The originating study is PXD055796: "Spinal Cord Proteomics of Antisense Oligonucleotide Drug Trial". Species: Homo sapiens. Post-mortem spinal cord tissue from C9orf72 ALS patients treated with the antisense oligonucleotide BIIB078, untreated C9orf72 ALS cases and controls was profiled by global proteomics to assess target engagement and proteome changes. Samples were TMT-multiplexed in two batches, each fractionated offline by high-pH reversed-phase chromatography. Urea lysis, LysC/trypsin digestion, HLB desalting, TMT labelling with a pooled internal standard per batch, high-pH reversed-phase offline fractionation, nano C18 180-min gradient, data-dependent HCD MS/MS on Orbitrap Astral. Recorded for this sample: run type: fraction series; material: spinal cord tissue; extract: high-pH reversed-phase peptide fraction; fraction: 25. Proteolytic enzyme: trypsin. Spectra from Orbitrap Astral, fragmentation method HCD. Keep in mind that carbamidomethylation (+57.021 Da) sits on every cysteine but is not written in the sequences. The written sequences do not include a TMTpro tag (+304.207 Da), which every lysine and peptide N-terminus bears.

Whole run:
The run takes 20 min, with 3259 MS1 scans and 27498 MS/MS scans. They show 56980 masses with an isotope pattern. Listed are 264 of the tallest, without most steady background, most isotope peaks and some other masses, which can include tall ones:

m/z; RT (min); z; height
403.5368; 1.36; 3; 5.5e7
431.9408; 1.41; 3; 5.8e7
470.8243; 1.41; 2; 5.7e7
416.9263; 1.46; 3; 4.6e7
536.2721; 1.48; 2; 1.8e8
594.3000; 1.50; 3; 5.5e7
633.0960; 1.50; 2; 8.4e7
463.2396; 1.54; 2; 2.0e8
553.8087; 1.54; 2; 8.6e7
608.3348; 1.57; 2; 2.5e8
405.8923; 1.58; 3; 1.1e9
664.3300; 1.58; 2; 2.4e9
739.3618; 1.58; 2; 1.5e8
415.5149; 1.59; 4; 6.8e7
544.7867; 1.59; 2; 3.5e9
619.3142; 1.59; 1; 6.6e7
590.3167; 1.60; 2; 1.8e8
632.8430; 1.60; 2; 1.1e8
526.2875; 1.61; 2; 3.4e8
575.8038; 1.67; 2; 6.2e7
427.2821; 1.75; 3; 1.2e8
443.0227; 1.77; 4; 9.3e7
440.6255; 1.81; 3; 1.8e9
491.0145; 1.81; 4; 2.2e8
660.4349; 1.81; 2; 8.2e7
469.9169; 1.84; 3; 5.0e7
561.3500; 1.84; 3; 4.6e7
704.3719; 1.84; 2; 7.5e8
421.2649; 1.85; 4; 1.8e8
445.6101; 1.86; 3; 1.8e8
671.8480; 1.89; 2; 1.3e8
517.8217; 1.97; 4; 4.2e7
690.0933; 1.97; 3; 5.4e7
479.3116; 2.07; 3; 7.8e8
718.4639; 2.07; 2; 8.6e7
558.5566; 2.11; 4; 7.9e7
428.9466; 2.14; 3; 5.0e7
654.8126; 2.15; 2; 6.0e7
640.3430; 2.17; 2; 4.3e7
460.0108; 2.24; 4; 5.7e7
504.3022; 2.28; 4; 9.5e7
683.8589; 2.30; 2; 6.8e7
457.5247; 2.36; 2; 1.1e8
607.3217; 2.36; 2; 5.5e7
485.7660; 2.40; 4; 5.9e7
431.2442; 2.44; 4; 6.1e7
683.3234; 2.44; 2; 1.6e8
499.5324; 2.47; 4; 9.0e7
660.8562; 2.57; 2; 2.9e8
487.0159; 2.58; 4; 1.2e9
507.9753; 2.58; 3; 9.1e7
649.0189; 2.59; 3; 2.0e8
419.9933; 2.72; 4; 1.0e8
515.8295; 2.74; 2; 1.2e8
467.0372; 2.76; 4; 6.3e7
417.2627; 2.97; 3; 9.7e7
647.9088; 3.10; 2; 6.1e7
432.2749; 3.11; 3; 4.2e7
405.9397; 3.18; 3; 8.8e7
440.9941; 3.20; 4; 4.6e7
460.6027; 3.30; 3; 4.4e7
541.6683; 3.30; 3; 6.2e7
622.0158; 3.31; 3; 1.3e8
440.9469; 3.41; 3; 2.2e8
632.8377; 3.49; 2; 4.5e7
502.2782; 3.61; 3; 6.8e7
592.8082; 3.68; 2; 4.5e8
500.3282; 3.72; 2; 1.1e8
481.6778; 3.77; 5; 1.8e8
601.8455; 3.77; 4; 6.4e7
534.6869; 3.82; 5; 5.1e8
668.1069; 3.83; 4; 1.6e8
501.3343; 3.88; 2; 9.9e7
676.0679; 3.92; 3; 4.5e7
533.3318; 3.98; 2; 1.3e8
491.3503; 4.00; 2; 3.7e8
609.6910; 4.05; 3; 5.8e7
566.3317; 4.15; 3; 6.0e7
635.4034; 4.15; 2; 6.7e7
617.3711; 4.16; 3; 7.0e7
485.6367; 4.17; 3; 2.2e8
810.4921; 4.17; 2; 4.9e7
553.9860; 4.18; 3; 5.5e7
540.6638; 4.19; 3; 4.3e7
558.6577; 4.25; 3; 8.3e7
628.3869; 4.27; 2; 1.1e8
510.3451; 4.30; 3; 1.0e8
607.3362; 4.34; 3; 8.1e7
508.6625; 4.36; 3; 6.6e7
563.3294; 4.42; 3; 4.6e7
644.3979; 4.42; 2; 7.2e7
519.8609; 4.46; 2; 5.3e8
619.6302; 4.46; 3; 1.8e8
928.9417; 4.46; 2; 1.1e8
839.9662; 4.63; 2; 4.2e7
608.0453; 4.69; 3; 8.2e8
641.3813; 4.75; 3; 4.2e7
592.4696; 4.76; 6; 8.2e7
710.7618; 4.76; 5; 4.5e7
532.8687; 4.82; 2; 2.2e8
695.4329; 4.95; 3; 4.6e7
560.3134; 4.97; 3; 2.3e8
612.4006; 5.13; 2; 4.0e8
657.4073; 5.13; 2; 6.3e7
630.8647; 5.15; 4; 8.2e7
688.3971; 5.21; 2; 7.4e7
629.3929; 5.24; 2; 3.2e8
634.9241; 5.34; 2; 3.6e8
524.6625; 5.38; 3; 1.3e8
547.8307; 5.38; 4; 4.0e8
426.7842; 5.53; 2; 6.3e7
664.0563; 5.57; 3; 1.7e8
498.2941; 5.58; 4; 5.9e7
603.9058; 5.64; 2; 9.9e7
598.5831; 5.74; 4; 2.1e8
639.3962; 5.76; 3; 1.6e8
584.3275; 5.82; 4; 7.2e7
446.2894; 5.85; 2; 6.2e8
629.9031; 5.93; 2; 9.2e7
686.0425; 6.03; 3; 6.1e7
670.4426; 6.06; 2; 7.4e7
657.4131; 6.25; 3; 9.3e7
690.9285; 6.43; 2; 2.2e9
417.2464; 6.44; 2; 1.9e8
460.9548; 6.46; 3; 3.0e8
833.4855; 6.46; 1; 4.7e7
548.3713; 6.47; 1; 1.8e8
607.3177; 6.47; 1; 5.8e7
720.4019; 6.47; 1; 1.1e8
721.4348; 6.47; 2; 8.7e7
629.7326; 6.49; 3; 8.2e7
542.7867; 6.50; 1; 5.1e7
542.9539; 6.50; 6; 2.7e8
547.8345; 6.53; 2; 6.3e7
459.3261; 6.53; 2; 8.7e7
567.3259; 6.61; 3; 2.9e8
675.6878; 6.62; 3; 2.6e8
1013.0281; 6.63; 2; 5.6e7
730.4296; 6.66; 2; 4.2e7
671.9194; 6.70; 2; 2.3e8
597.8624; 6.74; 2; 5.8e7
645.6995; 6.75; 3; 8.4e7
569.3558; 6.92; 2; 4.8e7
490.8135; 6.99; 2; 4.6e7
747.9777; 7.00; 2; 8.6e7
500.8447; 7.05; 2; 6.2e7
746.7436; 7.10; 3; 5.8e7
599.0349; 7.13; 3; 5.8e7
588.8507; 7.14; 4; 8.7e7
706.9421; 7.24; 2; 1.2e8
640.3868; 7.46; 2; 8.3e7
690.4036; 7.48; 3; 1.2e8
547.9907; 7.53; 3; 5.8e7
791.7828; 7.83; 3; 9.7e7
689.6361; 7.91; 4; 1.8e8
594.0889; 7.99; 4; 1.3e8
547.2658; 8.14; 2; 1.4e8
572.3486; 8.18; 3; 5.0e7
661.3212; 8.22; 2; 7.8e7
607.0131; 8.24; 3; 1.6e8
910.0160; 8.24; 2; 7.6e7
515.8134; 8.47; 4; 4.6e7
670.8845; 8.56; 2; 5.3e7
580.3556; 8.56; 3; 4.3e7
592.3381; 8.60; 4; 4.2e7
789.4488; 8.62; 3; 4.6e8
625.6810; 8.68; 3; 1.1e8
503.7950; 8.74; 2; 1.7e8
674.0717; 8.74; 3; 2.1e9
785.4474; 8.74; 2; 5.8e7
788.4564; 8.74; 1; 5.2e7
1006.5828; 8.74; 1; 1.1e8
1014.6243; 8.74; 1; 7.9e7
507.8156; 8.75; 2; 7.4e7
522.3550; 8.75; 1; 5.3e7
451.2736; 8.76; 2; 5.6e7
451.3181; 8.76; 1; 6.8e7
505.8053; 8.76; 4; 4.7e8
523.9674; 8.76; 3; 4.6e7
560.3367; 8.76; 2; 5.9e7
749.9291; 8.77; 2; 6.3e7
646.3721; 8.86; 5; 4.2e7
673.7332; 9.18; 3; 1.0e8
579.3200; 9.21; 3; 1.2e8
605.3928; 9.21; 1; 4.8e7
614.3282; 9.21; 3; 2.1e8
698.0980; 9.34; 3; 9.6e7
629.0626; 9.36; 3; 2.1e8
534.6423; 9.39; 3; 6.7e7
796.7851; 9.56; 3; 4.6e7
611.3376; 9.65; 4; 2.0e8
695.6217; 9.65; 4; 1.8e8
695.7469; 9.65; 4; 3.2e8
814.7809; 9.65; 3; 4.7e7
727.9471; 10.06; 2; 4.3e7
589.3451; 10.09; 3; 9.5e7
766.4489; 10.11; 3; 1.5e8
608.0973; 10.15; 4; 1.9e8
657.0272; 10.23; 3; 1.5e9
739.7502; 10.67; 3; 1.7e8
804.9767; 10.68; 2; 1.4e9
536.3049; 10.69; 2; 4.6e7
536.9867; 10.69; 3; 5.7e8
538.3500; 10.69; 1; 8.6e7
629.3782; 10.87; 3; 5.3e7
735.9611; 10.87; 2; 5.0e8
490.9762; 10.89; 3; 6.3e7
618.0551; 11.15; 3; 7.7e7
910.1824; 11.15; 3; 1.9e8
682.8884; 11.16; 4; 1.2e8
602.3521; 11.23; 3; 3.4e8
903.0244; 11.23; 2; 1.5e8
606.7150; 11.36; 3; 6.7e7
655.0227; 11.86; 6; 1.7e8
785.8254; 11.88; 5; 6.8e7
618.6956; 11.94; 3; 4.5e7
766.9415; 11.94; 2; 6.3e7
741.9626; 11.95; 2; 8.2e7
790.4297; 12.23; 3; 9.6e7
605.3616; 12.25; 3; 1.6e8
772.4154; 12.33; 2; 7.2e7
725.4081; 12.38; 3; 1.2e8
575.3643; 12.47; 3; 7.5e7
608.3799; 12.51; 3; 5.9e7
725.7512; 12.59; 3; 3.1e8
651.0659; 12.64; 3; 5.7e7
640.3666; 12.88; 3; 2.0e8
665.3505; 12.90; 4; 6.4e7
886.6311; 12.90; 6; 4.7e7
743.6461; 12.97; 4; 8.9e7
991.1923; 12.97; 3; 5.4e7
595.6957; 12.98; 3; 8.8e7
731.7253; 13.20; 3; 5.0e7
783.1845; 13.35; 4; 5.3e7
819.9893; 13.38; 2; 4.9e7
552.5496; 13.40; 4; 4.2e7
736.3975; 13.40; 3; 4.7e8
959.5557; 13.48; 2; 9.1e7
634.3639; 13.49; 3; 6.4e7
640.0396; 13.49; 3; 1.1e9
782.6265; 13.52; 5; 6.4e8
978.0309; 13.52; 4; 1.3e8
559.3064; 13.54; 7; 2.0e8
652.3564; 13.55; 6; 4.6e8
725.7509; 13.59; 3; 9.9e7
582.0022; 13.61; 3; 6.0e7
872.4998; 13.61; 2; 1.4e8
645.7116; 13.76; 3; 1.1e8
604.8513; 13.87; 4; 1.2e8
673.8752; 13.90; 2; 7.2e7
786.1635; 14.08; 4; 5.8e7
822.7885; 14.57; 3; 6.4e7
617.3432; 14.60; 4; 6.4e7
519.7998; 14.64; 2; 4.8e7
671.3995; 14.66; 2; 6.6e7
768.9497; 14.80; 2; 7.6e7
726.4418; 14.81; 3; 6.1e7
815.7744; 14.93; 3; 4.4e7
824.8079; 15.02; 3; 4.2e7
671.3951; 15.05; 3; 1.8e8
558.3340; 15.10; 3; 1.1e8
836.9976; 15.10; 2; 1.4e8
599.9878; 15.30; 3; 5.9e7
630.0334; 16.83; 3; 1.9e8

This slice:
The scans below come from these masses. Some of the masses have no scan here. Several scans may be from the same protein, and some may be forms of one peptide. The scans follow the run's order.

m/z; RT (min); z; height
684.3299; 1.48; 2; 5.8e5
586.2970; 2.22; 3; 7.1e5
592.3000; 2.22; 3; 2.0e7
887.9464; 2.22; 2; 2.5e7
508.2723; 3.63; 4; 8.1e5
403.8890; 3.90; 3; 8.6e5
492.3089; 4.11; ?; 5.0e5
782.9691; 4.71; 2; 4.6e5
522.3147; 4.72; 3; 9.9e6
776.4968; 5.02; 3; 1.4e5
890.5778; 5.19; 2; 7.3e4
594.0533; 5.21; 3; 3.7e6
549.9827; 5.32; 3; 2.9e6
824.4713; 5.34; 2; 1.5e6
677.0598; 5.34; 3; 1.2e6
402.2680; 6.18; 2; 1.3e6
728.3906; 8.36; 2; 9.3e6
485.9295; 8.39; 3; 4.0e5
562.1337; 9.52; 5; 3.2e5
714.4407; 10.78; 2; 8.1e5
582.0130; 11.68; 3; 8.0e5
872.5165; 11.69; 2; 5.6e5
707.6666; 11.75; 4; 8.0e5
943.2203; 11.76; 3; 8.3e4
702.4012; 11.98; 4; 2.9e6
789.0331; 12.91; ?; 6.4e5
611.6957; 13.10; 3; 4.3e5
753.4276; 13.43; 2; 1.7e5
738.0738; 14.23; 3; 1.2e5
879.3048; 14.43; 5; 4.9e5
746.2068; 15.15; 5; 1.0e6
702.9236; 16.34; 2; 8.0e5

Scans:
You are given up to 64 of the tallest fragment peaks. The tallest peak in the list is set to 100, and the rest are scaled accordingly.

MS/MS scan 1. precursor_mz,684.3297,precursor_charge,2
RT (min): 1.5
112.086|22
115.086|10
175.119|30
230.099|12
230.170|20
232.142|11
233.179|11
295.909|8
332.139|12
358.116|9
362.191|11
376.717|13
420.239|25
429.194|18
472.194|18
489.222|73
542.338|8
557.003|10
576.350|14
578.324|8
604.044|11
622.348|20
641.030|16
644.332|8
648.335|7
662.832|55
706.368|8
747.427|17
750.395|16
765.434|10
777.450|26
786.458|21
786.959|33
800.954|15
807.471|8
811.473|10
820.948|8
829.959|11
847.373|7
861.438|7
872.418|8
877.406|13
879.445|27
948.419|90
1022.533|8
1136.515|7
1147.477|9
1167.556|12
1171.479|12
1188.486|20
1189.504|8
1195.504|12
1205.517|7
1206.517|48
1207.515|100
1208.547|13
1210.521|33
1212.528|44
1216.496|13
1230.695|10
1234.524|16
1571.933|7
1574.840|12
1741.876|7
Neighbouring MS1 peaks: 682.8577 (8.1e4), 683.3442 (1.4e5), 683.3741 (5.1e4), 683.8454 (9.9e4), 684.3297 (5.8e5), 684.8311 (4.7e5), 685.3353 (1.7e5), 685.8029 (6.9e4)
Ion assignments: 175.119 -> y_1, 232.142 -> y_2, 489.222 -> y_4, 847.373 -> y_7, 948.419 -> y_8, 420.239 -> b_1, 622.348 -> b_3, 750.395 -> b_4, 879.445 -> b_5, 1136.515 -> b_7, 472.194 -> y_4-NH3, 861.438 -> b_5-H2O, 112.086 -> immonium R-NH3
Interpretation: DTTQEPCGR
How sure: 0.99

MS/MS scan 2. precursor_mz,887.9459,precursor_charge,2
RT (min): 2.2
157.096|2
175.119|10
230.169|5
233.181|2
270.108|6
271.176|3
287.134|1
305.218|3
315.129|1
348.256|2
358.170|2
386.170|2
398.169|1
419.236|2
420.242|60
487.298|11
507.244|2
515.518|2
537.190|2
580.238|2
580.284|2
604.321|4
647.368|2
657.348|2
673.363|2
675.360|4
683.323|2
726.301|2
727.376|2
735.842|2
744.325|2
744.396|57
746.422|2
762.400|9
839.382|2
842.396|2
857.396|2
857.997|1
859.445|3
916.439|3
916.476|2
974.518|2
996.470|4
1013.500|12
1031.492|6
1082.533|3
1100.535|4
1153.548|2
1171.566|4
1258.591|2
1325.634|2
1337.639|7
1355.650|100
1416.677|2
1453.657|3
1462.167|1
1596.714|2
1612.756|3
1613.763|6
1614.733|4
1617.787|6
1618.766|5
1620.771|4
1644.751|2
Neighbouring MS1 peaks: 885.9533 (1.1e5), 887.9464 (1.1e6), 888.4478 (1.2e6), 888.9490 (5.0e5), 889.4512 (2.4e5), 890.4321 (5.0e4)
Ion assignments: 175.119 -> y_1, 487.298 -> y_4, 673.363 -> y_6, 744.396 -> y_7, 916.439 -> y_9, 1013.500 -> y_10, 1100.535 -> y_11, 1171.566 -> y_12, 1258.591 -> y_13, 1355.650 -> y_14, 420.242 -> b_1, 604.321 -> b_3, 675.360 -> b_4, 762.400 -> b_5, 859.445 -> b_6, 916.476 -> b_7, 1031.492 -> b_8, 271.176 -> y_2-NH3, 727.376 -> y_7-NH3, 842.396 -> y_8-NH3, 996.470 -> y_10-NH3, 1082.533 -> y_11-H2O, 1153.548 -> y_12-H2O, 1337.639 -> y_14-H2O, 657.348 -> b_4-H2O, 647.368 -> a_4, 270.108 -> int. PGD, 315.129 -> int. GEQ
Interpretation: DPSASPGDAGEQAIR
How sure: 0.99

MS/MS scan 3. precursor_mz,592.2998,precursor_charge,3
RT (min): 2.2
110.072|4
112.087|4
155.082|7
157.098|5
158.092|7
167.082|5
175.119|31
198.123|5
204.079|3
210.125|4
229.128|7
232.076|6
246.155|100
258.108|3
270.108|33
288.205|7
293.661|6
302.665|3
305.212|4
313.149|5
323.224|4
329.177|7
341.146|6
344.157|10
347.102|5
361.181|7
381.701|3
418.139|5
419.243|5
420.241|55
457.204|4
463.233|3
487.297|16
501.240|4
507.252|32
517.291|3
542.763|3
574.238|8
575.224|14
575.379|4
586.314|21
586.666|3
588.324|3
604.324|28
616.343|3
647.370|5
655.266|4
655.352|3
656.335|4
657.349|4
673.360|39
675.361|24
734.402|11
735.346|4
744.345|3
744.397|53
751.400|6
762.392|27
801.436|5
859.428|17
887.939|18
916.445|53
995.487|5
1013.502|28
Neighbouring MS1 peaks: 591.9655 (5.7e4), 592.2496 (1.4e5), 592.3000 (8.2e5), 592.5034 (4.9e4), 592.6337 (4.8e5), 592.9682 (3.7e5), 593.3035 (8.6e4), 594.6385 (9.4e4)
Same neutral mass as scan 2, in a different charge state and at about the same time. Recurring here: that scan's b_4, b_5, y_1, y_4, y_6, y_7, y_9 and y_10.
Ion assignments: 175.119 -> y_1, 288.205 -> y_2, 487.297 -> y_4, 616.343 -> y_5, 673.360 -> y_6, 744.397 -> y_7, 859.428 -> y_8, 916.445 -> y_9, 1013.502 -> y_10, 507.252 -> y_10^2, 420.241 -> b_1, 517.291 -> b_2, 604.324 -> b_3, 675.361 -> b_4, 762.392 -> b_5, 158.092 -> y_1-NH3, 655.352 -> y_6-H2O, 656.335 -> y_6-NH3, 995.487 -> y_10-H2O, 586.314 -> b_3-H2O, 657.349 -> b_4-H2O, 647.370 -> a_4, 734.402 -> a_5, 887.939 -> precursor^2, 155.082 -> int. PG, 258.108 -> int. EQ, 270.108 -> int. PGD, 313.149 -> int. ASPG, 341.146 -> int. PGDA, 112.087 -> immonium R-NH3, 305.212 -> whole tag
Interpretation: DPSASPGDAGEQAIR
How sure: 0.99

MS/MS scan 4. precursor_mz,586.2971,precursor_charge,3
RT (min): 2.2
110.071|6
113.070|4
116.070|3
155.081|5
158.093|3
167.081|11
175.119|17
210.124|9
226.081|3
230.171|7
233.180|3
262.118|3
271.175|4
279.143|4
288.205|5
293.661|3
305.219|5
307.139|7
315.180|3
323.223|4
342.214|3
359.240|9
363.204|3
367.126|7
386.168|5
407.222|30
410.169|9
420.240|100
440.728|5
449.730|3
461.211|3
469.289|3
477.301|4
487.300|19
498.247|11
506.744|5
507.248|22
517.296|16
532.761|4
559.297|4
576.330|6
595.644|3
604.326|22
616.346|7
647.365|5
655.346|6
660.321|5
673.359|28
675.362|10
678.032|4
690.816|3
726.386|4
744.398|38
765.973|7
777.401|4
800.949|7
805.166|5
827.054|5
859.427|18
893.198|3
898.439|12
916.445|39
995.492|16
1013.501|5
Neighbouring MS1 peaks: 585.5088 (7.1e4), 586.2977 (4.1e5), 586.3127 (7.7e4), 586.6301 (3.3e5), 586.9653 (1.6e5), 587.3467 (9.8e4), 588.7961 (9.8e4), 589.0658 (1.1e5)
Ion assignments: no ion series assigned
Interpretation: unassigned

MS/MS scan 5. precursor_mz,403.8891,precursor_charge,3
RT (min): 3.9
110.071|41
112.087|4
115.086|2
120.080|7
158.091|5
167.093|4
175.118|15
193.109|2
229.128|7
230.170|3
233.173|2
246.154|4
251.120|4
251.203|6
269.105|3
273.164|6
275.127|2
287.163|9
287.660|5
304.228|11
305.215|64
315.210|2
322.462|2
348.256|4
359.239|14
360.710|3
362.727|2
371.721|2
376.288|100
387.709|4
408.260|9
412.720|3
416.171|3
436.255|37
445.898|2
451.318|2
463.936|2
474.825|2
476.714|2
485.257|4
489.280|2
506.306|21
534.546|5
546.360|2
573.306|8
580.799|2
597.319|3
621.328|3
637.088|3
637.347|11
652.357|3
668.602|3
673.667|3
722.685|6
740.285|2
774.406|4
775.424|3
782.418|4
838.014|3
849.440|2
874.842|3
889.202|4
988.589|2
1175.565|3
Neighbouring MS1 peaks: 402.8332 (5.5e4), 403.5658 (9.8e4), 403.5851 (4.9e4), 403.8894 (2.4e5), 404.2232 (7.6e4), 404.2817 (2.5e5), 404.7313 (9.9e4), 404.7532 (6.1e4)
Ion assignments: 175.118 -> y_1, 246.154 -> y_2, 359.239 -> y_3, 506.306 -> y_4, 637.347 -> y_5, 774.406 -> y_6, 387.709 -> y_6^2, 436.255 -> b_1, 573.306 -> b_2, 287.163 -> b_2^2, 158.091 -> y_1-NH3, 229.128 -> y_2-NH3, 489.280 -> y_4-NH3, 408.260 -> a_1, 416.171 -> int. HMF, 110.071 -> immonium H, 112.087 -> immonium R-NH3, 120.080 -> immonium F, 305.215 -> whole tag
Interpretation: MHMFIAR
How sure: 0.99

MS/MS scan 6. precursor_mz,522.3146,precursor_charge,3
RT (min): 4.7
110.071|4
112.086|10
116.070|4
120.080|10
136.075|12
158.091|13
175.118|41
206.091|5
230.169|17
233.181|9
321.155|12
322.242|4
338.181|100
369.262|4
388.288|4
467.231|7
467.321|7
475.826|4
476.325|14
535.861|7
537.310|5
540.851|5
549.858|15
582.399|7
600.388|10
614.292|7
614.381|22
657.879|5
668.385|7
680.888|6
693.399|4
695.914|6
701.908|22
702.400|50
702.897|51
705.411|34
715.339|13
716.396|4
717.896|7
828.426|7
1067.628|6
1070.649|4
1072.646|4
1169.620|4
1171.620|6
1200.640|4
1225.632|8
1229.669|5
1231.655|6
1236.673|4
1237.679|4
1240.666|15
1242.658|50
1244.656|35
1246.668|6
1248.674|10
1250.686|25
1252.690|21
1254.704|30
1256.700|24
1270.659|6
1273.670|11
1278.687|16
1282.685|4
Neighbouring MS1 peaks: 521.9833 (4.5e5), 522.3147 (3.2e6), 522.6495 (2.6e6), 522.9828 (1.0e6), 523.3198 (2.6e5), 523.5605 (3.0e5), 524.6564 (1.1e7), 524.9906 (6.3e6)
Ion assignments: 175.118 -> y_1, 338.181 -> y_2, 614.292 -> y_4, 715.339 -> y_5, 828.426 -> y_6, 369.262 -> b_1^2, 476.325 -> b_3^2, 549.858 -> b_4^2, 614.381 -> b_5^2, 695.914 -> b_6^2, 158.091 -> y_1-NH3, 321.155 -> y_2-NH3, 467.321 -> b_3-H2O^2, 540.851 -> b_4-H2O^2, 112.086 -> immonium R-NH3, 120.080 -> immonium F, 136.075 -> immonium Y
Interpretation: KLTFEYR
How sure: 0.99

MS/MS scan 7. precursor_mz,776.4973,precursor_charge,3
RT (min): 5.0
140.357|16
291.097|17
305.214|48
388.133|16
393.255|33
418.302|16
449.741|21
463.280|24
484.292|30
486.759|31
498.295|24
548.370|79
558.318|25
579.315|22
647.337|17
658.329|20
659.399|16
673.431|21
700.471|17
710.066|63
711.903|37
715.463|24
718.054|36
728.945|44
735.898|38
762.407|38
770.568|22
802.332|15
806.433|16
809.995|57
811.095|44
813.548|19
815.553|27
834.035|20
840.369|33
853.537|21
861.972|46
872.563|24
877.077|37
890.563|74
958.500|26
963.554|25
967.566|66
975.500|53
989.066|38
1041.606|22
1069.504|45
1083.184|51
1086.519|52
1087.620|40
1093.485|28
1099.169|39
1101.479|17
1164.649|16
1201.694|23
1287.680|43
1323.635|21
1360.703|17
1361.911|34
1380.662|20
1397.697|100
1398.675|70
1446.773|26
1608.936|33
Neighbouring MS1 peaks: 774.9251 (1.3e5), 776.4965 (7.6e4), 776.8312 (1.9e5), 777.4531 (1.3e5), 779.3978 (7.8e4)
Ion assignments: 548.370 -> y_2, 967.566 -> b_3, 484.292 -> b_3^2, 728.945 -> b_5^2, 834.035 -> b_7^2, 890.563 -> b_8^2, 305.214 -> whole tag
Interpretation: DKDGKPLLPK
How sure: 0.80

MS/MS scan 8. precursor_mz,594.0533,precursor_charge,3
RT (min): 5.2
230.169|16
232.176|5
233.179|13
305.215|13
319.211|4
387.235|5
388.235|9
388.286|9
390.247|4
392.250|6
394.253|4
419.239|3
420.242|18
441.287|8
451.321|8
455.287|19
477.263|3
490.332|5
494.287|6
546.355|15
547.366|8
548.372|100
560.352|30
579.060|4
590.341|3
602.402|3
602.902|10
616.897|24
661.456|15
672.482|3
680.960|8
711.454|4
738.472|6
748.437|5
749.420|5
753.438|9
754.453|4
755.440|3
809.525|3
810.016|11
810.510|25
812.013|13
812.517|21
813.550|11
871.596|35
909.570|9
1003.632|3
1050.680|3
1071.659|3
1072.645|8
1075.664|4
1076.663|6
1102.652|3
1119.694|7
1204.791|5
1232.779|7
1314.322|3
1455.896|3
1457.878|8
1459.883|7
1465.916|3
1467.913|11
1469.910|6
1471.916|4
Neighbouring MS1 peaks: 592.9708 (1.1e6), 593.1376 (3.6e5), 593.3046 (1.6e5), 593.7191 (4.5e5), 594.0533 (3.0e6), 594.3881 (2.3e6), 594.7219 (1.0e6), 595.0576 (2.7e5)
Ion assignments: 451.321 -> y_1, 548.372 -> y_2, 661.456 -> y_3, 871.596 -> y_5, 680.960 -> y_7^2, 420.242 -> b_1, 477.263 -> b_2, 909.570 -> b_3, 455.287 -> b_3^2, 1119.694 -> b_5, 560.352 -> b_5^2, 1232.779 -> b_6, 616.897 -> b_6^2, 392.250 -> a_1, 1204.791 -> a_6, 490.332 -> int. GK, 305.215 -> whole tag
Interpretation: DGKPLLPK
How sure: 0.99

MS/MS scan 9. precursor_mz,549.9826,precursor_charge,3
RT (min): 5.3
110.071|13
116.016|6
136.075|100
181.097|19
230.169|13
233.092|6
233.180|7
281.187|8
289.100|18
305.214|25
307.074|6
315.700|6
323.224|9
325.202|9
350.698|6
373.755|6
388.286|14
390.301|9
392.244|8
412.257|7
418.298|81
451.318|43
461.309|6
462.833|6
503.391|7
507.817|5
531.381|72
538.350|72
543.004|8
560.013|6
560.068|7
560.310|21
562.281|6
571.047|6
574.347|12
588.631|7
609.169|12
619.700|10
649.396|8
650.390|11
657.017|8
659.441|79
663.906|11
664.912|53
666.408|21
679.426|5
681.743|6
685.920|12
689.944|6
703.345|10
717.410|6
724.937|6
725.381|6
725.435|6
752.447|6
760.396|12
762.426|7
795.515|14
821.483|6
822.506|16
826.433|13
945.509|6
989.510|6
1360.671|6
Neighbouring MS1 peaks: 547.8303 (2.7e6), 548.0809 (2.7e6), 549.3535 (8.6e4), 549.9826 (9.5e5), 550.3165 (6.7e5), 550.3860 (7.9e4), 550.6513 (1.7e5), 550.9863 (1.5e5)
Ion assignments: 451.318 -> y_1, 538.350 -> y_2, 666.408 -> y_3, 826.433 -> y_4, 989.510 -> y_5, 418.298 -> b_1, 531.381 -> b_2, 659.441 -> b_3, 822.506 -> b_4, 390.301 -> a_1, 503.391 -> a_2, 136.075 -> immonium Y, 305.214 -> whole tag
Interpretation: LIQYCQSK
How sure: 0.99

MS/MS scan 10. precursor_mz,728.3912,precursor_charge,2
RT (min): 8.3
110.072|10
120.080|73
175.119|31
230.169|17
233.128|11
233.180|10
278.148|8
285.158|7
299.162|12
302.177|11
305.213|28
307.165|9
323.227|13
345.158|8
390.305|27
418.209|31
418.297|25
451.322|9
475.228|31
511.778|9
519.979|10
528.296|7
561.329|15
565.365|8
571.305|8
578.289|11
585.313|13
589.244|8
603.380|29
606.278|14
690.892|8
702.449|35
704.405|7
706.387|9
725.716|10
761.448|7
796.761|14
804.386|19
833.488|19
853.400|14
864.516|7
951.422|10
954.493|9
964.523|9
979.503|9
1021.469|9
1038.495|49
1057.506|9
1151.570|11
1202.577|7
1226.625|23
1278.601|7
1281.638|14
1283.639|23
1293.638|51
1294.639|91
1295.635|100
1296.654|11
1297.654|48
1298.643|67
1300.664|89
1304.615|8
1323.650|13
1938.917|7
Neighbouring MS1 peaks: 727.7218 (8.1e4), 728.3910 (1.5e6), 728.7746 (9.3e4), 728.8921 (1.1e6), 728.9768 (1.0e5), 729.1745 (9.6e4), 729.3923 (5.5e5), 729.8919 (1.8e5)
Ion assignments: 175.119 -> y_1, 853.400 -> y_7, 1038.495 -> y_9, 418.297 -> b_1, 603.380 -> b_3, 702.449 -> b_4, 833.488 -> b_5, 964.523 -> b_6, 418.209 -> y_3-NH3, 475.228 -> y_4-NH3, 606.278 -> y_5-NH3, 1021.469 -> y_9-NH3, 390.305 -> a_1, 285.158 -> int. ANV, 345.158 -> int. NVM, 305.213 -> whole tag
Interpretation: LANVMMGPYR
How sure: 0.99

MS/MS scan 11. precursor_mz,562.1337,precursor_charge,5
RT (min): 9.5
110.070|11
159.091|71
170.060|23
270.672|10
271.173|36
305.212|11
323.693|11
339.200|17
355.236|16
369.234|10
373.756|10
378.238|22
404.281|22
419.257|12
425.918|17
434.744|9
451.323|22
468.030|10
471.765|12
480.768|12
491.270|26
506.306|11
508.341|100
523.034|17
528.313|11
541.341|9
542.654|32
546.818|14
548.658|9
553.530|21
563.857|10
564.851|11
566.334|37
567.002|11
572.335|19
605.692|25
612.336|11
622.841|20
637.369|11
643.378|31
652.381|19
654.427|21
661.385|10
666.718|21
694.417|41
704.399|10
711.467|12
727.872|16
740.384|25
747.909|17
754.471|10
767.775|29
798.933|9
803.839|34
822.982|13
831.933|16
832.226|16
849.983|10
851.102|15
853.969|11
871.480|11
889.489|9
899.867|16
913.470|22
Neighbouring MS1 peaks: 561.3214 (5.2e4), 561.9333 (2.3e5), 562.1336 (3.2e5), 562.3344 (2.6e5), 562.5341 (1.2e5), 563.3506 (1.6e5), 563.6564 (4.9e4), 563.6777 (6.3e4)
Ion assignments: 451.323 -> y_1, 508.341 -> y_2, 694.417 -> y_3, 404.281 -> b_1, 541.341 -> b_2, 271.173 -> b_2^2, 654.427 -> b_3, 378.238 -> b_4^2, 548.658 -> b_9^3, 572.335 -> b_10^3, 643.378 -> b_12^3, 339.200 -> y_3-NH3^2, 369.234 -> b_4-H2O^2, 889.489 -> int. PEEKT, 110.070 -> immonium H, 159.091 -> immonium W, 305.212 -> whole tag
Interpretation: VHLTPEEKTAVNALWGK via the M+1 peak
How sure: 0.99

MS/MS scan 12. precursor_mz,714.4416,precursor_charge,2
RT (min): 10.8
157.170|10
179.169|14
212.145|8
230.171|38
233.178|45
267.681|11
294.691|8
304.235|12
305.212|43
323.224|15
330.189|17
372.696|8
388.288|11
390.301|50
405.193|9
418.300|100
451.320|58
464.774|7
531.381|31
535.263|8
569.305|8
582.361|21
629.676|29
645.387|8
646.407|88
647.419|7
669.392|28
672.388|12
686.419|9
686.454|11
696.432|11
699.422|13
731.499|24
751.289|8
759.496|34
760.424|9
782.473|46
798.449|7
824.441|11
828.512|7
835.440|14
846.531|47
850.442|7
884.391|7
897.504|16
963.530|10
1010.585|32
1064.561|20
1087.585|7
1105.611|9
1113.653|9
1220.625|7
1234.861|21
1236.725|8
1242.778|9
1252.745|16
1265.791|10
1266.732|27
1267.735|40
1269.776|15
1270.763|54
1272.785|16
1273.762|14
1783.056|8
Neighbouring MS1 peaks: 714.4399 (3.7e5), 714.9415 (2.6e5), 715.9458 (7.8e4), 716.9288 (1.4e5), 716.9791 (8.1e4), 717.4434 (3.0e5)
Ion assignments: 451.320 -> y_1, 582.361 -> y_2, 669.392 -> y_3, 782.473 -> y_4, 897.504 -> y_5, 1010.585 -> y_6, 418.300 -> b_1, 531.381 -> b_2, 646.407 -> b_3, 759.496 -> b_4, 846.531 -> b_5, 828.512 -> b_5-H2O, 390.301 -> a_1, 731.499 -> a_4, 305.212 -> whole tag
Interpretation: ILDLSMK
How sure: 0.99

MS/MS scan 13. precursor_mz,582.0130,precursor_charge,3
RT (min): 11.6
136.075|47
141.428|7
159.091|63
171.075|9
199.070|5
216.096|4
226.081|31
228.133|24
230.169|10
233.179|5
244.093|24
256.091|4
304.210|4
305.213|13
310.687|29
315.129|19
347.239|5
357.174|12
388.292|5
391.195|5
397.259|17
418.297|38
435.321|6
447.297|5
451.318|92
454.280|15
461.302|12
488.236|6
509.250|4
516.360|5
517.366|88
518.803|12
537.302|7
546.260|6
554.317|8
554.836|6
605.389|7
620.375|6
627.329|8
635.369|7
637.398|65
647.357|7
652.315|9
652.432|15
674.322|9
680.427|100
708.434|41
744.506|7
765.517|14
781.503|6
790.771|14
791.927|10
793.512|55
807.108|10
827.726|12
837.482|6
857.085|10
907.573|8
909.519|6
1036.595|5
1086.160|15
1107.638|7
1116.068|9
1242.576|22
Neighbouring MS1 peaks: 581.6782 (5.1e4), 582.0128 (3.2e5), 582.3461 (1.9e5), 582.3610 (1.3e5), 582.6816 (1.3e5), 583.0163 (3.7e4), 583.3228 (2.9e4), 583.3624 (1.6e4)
Ion assignments: 451.318 -> y_1, 637.398 -> y_2, 708.434 -> y_3, 837.482 -> y_4, 418.297 -> b_1, 517.366 -> b_2, 680.427 -> b_3, 793.512 -> b_4, 1036.595 -> b_6, 1107.638 -> b_7, 620.375 -> y_2-NH3, 310.687 -> y_2-NH3^2, 652.432 -> a_3, 765.517 -> a_4, 216.096 -> int. NE-CO, 226.081 -> int. NE-H2O, 228.133 -> int. LN, 244.093 -> int. NE, 315.129 -> int. NEA, 357.174 -> int. LNE, 391.195 -> int. YLN, 136.075 -> immonium Y, 159.091 -> immonium W, 305.213 -> whole tag
Interpretation: LVYLNEAWK
How sure: 0.99

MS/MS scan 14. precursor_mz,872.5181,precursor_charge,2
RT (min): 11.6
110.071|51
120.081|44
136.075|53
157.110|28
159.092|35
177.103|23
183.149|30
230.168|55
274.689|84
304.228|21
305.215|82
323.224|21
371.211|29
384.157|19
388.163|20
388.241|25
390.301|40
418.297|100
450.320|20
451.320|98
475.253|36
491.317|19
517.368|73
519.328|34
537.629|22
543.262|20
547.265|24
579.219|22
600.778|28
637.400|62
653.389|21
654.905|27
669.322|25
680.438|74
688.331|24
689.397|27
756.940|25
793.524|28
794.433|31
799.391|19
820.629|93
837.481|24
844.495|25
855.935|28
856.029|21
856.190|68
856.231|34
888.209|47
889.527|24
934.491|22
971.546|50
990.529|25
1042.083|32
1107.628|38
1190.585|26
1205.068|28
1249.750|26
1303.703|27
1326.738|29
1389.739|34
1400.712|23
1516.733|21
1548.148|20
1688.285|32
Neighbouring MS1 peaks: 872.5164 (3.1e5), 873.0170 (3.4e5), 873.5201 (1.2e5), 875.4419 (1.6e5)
Same neutral mass as scan 13, in a different charge state and at about the same time. Shared peaks include scan 13's b_1, b_2, b_3, b_7, y_1, y_2 and y_4.
Ion assignments: 451.320 -> y_1, 637.400 -> y_2, 837.481 -> y_4, 1326.738 -> y_8, 418.297 -> b_1, 517.368 -> b_2, 680.438 -> b_3, 1107.628 -> b_7, 934.491 -> y_5-NH3, 390.301 -> a_1, 136.075 -> immonium Y, 159.092 -> immonium W, 305.215 -> whole tag
Interpretation: LVYLNEAWK
How sure: 0.99

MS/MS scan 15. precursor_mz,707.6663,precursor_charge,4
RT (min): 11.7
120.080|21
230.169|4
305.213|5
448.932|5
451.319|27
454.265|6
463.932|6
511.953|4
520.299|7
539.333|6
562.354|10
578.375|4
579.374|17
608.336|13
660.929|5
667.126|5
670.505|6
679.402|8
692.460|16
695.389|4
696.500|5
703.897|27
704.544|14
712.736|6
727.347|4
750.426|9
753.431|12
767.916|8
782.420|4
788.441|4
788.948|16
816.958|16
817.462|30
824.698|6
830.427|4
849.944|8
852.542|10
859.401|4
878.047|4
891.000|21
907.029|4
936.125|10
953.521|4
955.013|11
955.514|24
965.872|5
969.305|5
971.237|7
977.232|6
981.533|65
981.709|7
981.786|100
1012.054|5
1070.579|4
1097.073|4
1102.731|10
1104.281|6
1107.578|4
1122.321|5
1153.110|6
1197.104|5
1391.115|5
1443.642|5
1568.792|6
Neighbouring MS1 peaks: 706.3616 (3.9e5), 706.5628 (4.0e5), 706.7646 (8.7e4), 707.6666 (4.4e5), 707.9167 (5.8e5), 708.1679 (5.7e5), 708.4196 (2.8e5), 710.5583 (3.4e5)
Ion assignments: 451.319 -> y_1, 579.374 -> y_2, 692.460 -> y_3, 852.542 -> b_2, 539.333 -> b_4^2, 703.897 -> b_8^2, 753.431 -> b_9^2, 788.948 -> b_10^2, 817.462 -> b_11^2, 891.000 -> b_12^2, 955.514 -> b_13^2, 1012.054 -> b_14^2, 562.354 -> y_2-NH3, 695.389 -> b_8-NH3^2, 120.080 -> immonium F, 305.213 -> whole tag
Interpretation: KDPQGNGTVAGFELLLQK
How sure: 0.99

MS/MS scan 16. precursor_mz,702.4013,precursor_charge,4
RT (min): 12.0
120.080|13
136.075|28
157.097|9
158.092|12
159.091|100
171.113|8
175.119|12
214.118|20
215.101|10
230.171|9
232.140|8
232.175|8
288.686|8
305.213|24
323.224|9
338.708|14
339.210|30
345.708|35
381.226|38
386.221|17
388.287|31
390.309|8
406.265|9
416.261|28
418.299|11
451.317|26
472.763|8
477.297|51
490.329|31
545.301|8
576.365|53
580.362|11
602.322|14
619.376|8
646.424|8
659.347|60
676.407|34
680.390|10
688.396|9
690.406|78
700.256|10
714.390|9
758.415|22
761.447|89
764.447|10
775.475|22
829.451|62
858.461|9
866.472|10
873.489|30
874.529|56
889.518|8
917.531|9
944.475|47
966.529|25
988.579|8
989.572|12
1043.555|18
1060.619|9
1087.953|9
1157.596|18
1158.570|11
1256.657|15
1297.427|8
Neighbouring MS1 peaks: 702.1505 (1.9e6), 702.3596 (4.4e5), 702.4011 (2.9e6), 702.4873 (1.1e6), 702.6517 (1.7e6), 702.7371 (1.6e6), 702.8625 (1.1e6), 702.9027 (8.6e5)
Ion assignments: 175.119 -> y_1, 232.140 -> y_2, 416.261 -> y_4, 545.301 -> y_5, 602.322 -> y_6, 659.347 -> y_7, 758.415 -> y_8, 829.451 -> y_9, 944.475 -> y_10, 1043.555 -> y_11, 1157.596 -> y_12, 1256.657 -> y_13, 873.489 -> y_15^2, 966.529 -> y_16^2, 406.265 -> b_1, 477.297 -> b_2, 576.365 -> b_3, 690.406 -> b_4, 761.447 -> b_5, 874.529 -> b_6, 1060.619 -> b_7, 775.475 -> b_9^2, 158.092 -> y_1-NH3, 157.097 -> int. VG, 171.113 -> int. AV, 214.118 -> int. VN, 215.101 -> int. VD, 490.329 -> int. GK, 646.424 -> int. KVN, 676.407 -> int. WGK, 159.091 -> immonium W, 305.213 -> whole tag
Interpretation: TAVNALWGKVNVDAVGGEALGR via the M+1 peak
How sure: 0.99

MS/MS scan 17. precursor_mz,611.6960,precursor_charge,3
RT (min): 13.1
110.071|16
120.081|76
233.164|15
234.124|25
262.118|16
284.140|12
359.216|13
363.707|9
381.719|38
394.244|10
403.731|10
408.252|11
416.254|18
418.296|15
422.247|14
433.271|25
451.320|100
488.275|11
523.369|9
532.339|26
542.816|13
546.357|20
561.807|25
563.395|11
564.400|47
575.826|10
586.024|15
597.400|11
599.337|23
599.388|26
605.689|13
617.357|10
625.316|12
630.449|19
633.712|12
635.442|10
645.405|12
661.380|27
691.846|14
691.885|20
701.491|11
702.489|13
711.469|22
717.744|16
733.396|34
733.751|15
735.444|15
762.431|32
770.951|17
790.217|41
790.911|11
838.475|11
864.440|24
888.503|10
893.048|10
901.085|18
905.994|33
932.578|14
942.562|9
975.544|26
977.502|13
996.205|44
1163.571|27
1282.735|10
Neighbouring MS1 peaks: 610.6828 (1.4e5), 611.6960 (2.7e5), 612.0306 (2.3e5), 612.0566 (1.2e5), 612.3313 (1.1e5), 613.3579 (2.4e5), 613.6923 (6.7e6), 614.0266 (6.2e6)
Ion assignments: 451.320 -> y_1, 564.400 -> y_2, 711.469 -> y_3, 433.271 -> b_1, 546.357 -> b_2, 661.380 -> b_3, 762.431 -> b_4, 975.544 -> b_6, 605.689 -> precursor-H2O^3, 120.081 -> immonium F
Interpretation: QLDTVNFFLK
How sure: 0.99

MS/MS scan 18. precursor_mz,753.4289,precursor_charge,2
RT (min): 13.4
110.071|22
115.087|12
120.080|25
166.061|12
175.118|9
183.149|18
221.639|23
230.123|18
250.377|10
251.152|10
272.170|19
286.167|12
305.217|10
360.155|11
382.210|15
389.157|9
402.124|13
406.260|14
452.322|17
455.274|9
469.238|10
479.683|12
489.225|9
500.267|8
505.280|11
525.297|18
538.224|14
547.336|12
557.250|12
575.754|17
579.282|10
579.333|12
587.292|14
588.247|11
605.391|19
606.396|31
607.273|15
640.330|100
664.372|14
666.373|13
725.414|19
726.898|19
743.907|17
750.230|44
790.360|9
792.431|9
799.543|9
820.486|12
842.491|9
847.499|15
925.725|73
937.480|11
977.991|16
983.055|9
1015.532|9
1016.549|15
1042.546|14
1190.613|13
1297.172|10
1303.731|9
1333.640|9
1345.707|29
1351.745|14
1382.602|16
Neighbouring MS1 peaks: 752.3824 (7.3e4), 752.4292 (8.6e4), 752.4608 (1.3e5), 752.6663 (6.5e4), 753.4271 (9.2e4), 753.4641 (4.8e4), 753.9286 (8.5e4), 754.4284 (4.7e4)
Ion assignments: 175.118 -> y_1, 272.170 -> y_2, 842.491 -> y_7, 664.372 -> b_3, 937.480 -> b_5
Interpretation: LMDCILALPR
How sure: 0.90

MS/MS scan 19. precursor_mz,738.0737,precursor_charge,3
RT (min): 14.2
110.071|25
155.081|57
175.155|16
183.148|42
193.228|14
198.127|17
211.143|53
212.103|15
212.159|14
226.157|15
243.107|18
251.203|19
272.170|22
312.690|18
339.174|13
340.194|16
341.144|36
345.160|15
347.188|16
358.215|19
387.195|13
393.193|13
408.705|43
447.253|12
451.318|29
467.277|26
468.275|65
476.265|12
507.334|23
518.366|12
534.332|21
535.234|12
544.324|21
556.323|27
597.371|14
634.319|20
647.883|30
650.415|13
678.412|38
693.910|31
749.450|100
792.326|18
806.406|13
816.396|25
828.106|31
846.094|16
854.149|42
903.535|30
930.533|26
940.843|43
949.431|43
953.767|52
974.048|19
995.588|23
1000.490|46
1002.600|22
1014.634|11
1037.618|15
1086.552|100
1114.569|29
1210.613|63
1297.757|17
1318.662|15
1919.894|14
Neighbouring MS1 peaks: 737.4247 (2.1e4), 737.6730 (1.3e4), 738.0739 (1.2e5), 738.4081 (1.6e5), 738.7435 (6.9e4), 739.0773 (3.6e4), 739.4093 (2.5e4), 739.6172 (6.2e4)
Ion assignments: 476.265 -> y_4, 816.396 -> y_7, 408.705 -> y_7^2, 1000.490 -> y_9, 1210.613 -> y_11, 468.275 -> b_1, 678.412 -> b_3, 749.450 -> b_4, 903.535 -> b_6, 1002.600 -> b_7, 650.415 -> a_3, 341.144 -> int. PQD
Interpretation: YPLAPGVPLPSPQDLMGR
How sure: 0.90

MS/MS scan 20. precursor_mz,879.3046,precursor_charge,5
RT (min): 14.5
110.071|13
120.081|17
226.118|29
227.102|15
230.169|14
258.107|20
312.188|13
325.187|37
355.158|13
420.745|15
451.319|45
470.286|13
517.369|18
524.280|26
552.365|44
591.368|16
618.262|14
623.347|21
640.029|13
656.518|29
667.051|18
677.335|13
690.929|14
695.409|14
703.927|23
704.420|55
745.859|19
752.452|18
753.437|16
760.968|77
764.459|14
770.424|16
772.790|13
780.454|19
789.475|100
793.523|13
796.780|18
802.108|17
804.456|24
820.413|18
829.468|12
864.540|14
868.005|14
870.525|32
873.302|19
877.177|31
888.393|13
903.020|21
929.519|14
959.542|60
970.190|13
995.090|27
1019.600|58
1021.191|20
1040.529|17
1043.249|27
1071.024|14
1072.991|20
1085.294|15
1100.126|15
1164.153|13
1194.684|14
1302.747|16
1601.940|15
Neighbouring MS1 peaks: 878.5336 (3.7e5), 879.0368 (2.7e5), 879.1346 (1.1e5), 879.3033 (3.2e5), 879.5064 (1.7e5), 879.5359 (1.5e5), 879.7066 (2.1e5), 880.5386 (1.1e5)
Ion assignments: 451.319 -> y_1, 552.365 -> y_2, 1019.600 -> y_7, 704.420 -> b_7^2, 760.968 -> b_8^2, 789.475 -> b_9^2, 959.542 -> b_13^2, 695.409 -> b_7-H2O^2, 752.452 -> b_8-NH3^2, 1100.126 -> b_16-H2O^2, 258.107 -> int. EGA, 325.187 -> int. VPQ, 355.158 -> int. PEGA, 524.280 -> int. PQVQA, 623.347 -> int. PQVQAV, 120.081 -> immonium F
Interpretation: IKQDSNLIGPEGGVLSSTVVPQVQAVFPEGALTK via the M+1 peak
How sure: 0.60

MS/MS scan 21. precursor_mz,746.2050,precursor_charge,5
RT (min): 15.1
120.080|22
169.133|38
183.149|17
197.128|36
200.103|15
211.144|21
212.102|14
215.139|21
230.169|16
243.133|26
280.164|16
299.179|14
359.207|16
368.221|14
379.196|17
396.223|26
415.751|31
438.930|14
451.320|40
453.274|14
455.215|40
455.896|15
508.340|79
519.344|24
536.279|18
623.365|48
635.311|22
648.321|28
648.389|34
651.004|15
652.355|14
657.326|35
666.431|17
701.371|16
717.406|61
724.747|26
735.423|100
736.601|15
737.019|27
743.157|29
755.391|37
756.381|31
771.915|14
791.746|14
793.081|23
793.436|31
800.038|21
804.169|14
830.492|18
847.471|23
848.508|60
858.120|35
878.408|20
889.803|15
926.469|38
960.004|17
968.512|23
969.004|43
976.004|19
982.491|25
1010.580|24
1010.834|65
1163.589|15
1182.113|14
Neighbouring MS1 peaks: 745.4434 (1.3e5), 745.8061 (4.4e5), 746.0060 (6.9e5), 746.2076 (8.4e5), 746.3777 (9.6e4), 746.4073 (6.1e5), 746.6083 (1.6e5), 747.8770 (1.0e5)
Ion assignments: 451.320 -> y_1, 508.340 -> y_2, 623.365 -> y_3, 519.344 -> b_2, 648.389 -> b_3, 735.423 -> b_4, 848.508 -> b_5, 717.406 -> b_4-H2O, 830.492 -> b_5-H2O, 396.223 -> int. PVAQ, 453.274 -> int. ILEP
Interpretation: TIESILEPVAQQISHLVIM(+15.99)HEEGEVDGK via the M+1 peak
How sure: 0.80
Other candidates: TIESILEP(+15.99)VAQQISHLVIMHEEGEVDGK via the M+1 peak (0.10)
Same sequence; the site is what is uncertain.

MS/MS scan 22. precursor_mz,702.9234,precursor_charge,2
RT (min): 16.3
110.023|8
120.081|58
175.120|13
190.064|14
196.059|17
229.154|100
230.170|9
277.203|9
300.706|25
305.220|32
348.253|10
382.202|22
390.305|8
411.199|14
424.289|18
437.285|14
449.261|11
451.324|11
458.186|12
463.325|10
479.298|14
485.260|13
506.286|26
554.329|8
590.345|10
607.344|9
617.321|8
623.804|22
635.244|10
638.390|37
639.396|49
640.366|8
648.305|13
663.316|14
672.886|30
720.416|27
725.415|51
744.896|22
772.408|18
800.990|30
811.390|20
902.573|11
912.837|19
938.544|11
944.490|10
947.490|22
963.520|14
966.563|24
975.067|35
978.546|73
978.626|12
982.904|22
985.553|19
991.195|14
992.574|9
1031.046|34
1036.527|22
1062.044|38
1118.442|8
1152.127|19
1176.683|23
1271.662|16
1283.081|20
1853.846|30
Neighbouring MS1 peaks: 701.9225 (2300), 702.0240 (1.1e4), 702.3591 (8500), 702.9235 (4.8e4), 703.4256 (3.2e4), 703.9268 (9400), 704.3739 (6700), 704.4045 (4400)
Ion assignments: 229.154 -> y_2, 506.286 -> b_2, 607.344 -> b_3, 720.416 -> b_4, 966.563 -> b_6, 1176.683 -> b_8, 120.081 -> immonium F
Interpretation: NSTIVFPLPI
How sure: 0.95

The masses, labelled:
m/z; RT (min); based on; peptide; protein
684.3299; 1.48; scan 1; DTTQEPCGR; ANK2
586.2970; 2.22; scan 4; unassigned; -
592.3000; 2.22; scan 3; DPSASPGDAGEQAIR; VCL
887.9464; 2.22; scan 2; DPSASPGDAGEQAIR; VCL
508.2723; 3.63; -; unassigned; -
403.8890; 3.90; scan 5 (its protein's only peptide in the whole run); MHMFIAR; ZZEF1 (rests on one peptide)
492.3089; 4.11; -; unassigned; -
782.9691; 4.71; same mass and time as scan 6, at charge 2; KLTFEYR; PTPA
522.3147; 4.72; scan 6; KLTFEYR; PTPA
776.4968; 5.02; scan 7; DKDGKPLLPK (uncertain); CAST, if the peptide is right
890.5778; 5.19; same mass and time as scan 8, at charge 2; DGKPLLPK; CAST
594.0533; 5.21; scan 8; DGKPLLPK; CAST
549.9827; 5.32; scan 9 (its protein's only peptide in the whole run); LIQYCQSK; AKR1B1 (rests on one peptide)
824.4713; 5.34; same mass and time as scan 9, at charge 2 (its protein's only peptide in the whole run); LIQYCQSK; AKR1B1 (rests on one peptide)
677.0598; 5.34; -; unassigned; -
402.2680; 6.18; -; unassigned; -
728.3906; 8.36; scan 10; LANVMMGPYR; VCL
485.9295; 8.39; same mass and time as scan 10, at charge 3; LANVMMGPYR; VCL
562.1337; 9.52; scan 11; VHLTPEEKTAVNALWGK via the M+1 peak; HBD (or a close relative)
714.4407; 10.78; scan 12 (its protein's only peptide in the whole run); ILDLSMK; SMS (rests on one peptide)
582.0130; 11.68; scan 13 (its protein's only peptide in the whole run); LVYLNEAWK; VKORC1L1 (rests on one peptide)
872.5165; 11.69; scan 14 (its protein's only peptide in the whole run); LVYLNEAWK; VKORC1L1 (rests on one peptide)
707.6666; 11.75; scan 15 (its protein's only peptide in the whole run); KDPQGNGTVAGFELLLQK; GAS7 (rests on one peptide)
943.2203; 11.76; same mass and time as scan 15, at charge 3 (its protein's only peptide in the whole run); KDPQGNGTVAGFELLLQK; GAS7 (rests on one peptide)
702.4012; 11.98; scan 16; TAVNALWGKVNVDAVGGEALGR via the M+1 peak; HBD (or a close relative)
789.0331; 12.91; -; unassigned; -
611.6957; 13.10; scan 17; QLDTVNFFLK; SPG11
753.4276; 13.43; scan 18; LMDCILALPR; SPG11
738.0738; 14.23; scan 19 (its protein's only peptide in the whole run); YPLAPGVPLPSPQDLMGR; PLCB3 (rests on one peptide)
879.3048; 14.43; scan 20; IKQDSNLIGPEGGVLSSTVVPQVQAVFPEGALTK via the M+1 peak (uncertain); ANK2, if the peptide is right
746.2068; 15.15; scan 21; TIESILEPVAQQISHLVIM(+15.99)HEEGEVDGK via the M+1 peak (site uncertain); VCL
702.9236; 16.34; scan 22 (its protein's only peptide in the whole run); NSTIVFPLPI; STOM (rests on one peptide)

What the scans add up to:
- Scans 2, 3, 10 and 21: 3 peptides of Vinculin (VCL, P18206). These scans cover residues 8-35, 286-300 and 529-538 of its 1134 residues.
- Scans 11 and 16: 2 peptides of Hemoglobin subunit delta (HBD, P02042). These scans cover residues 2-31 of its 147 residues.
- Scans 17 and 18: 2 peptides of Spatacsin (SPG11, Q96JI7). These scans cover residues 541-550 and 2321-2330 of its 2443 residues.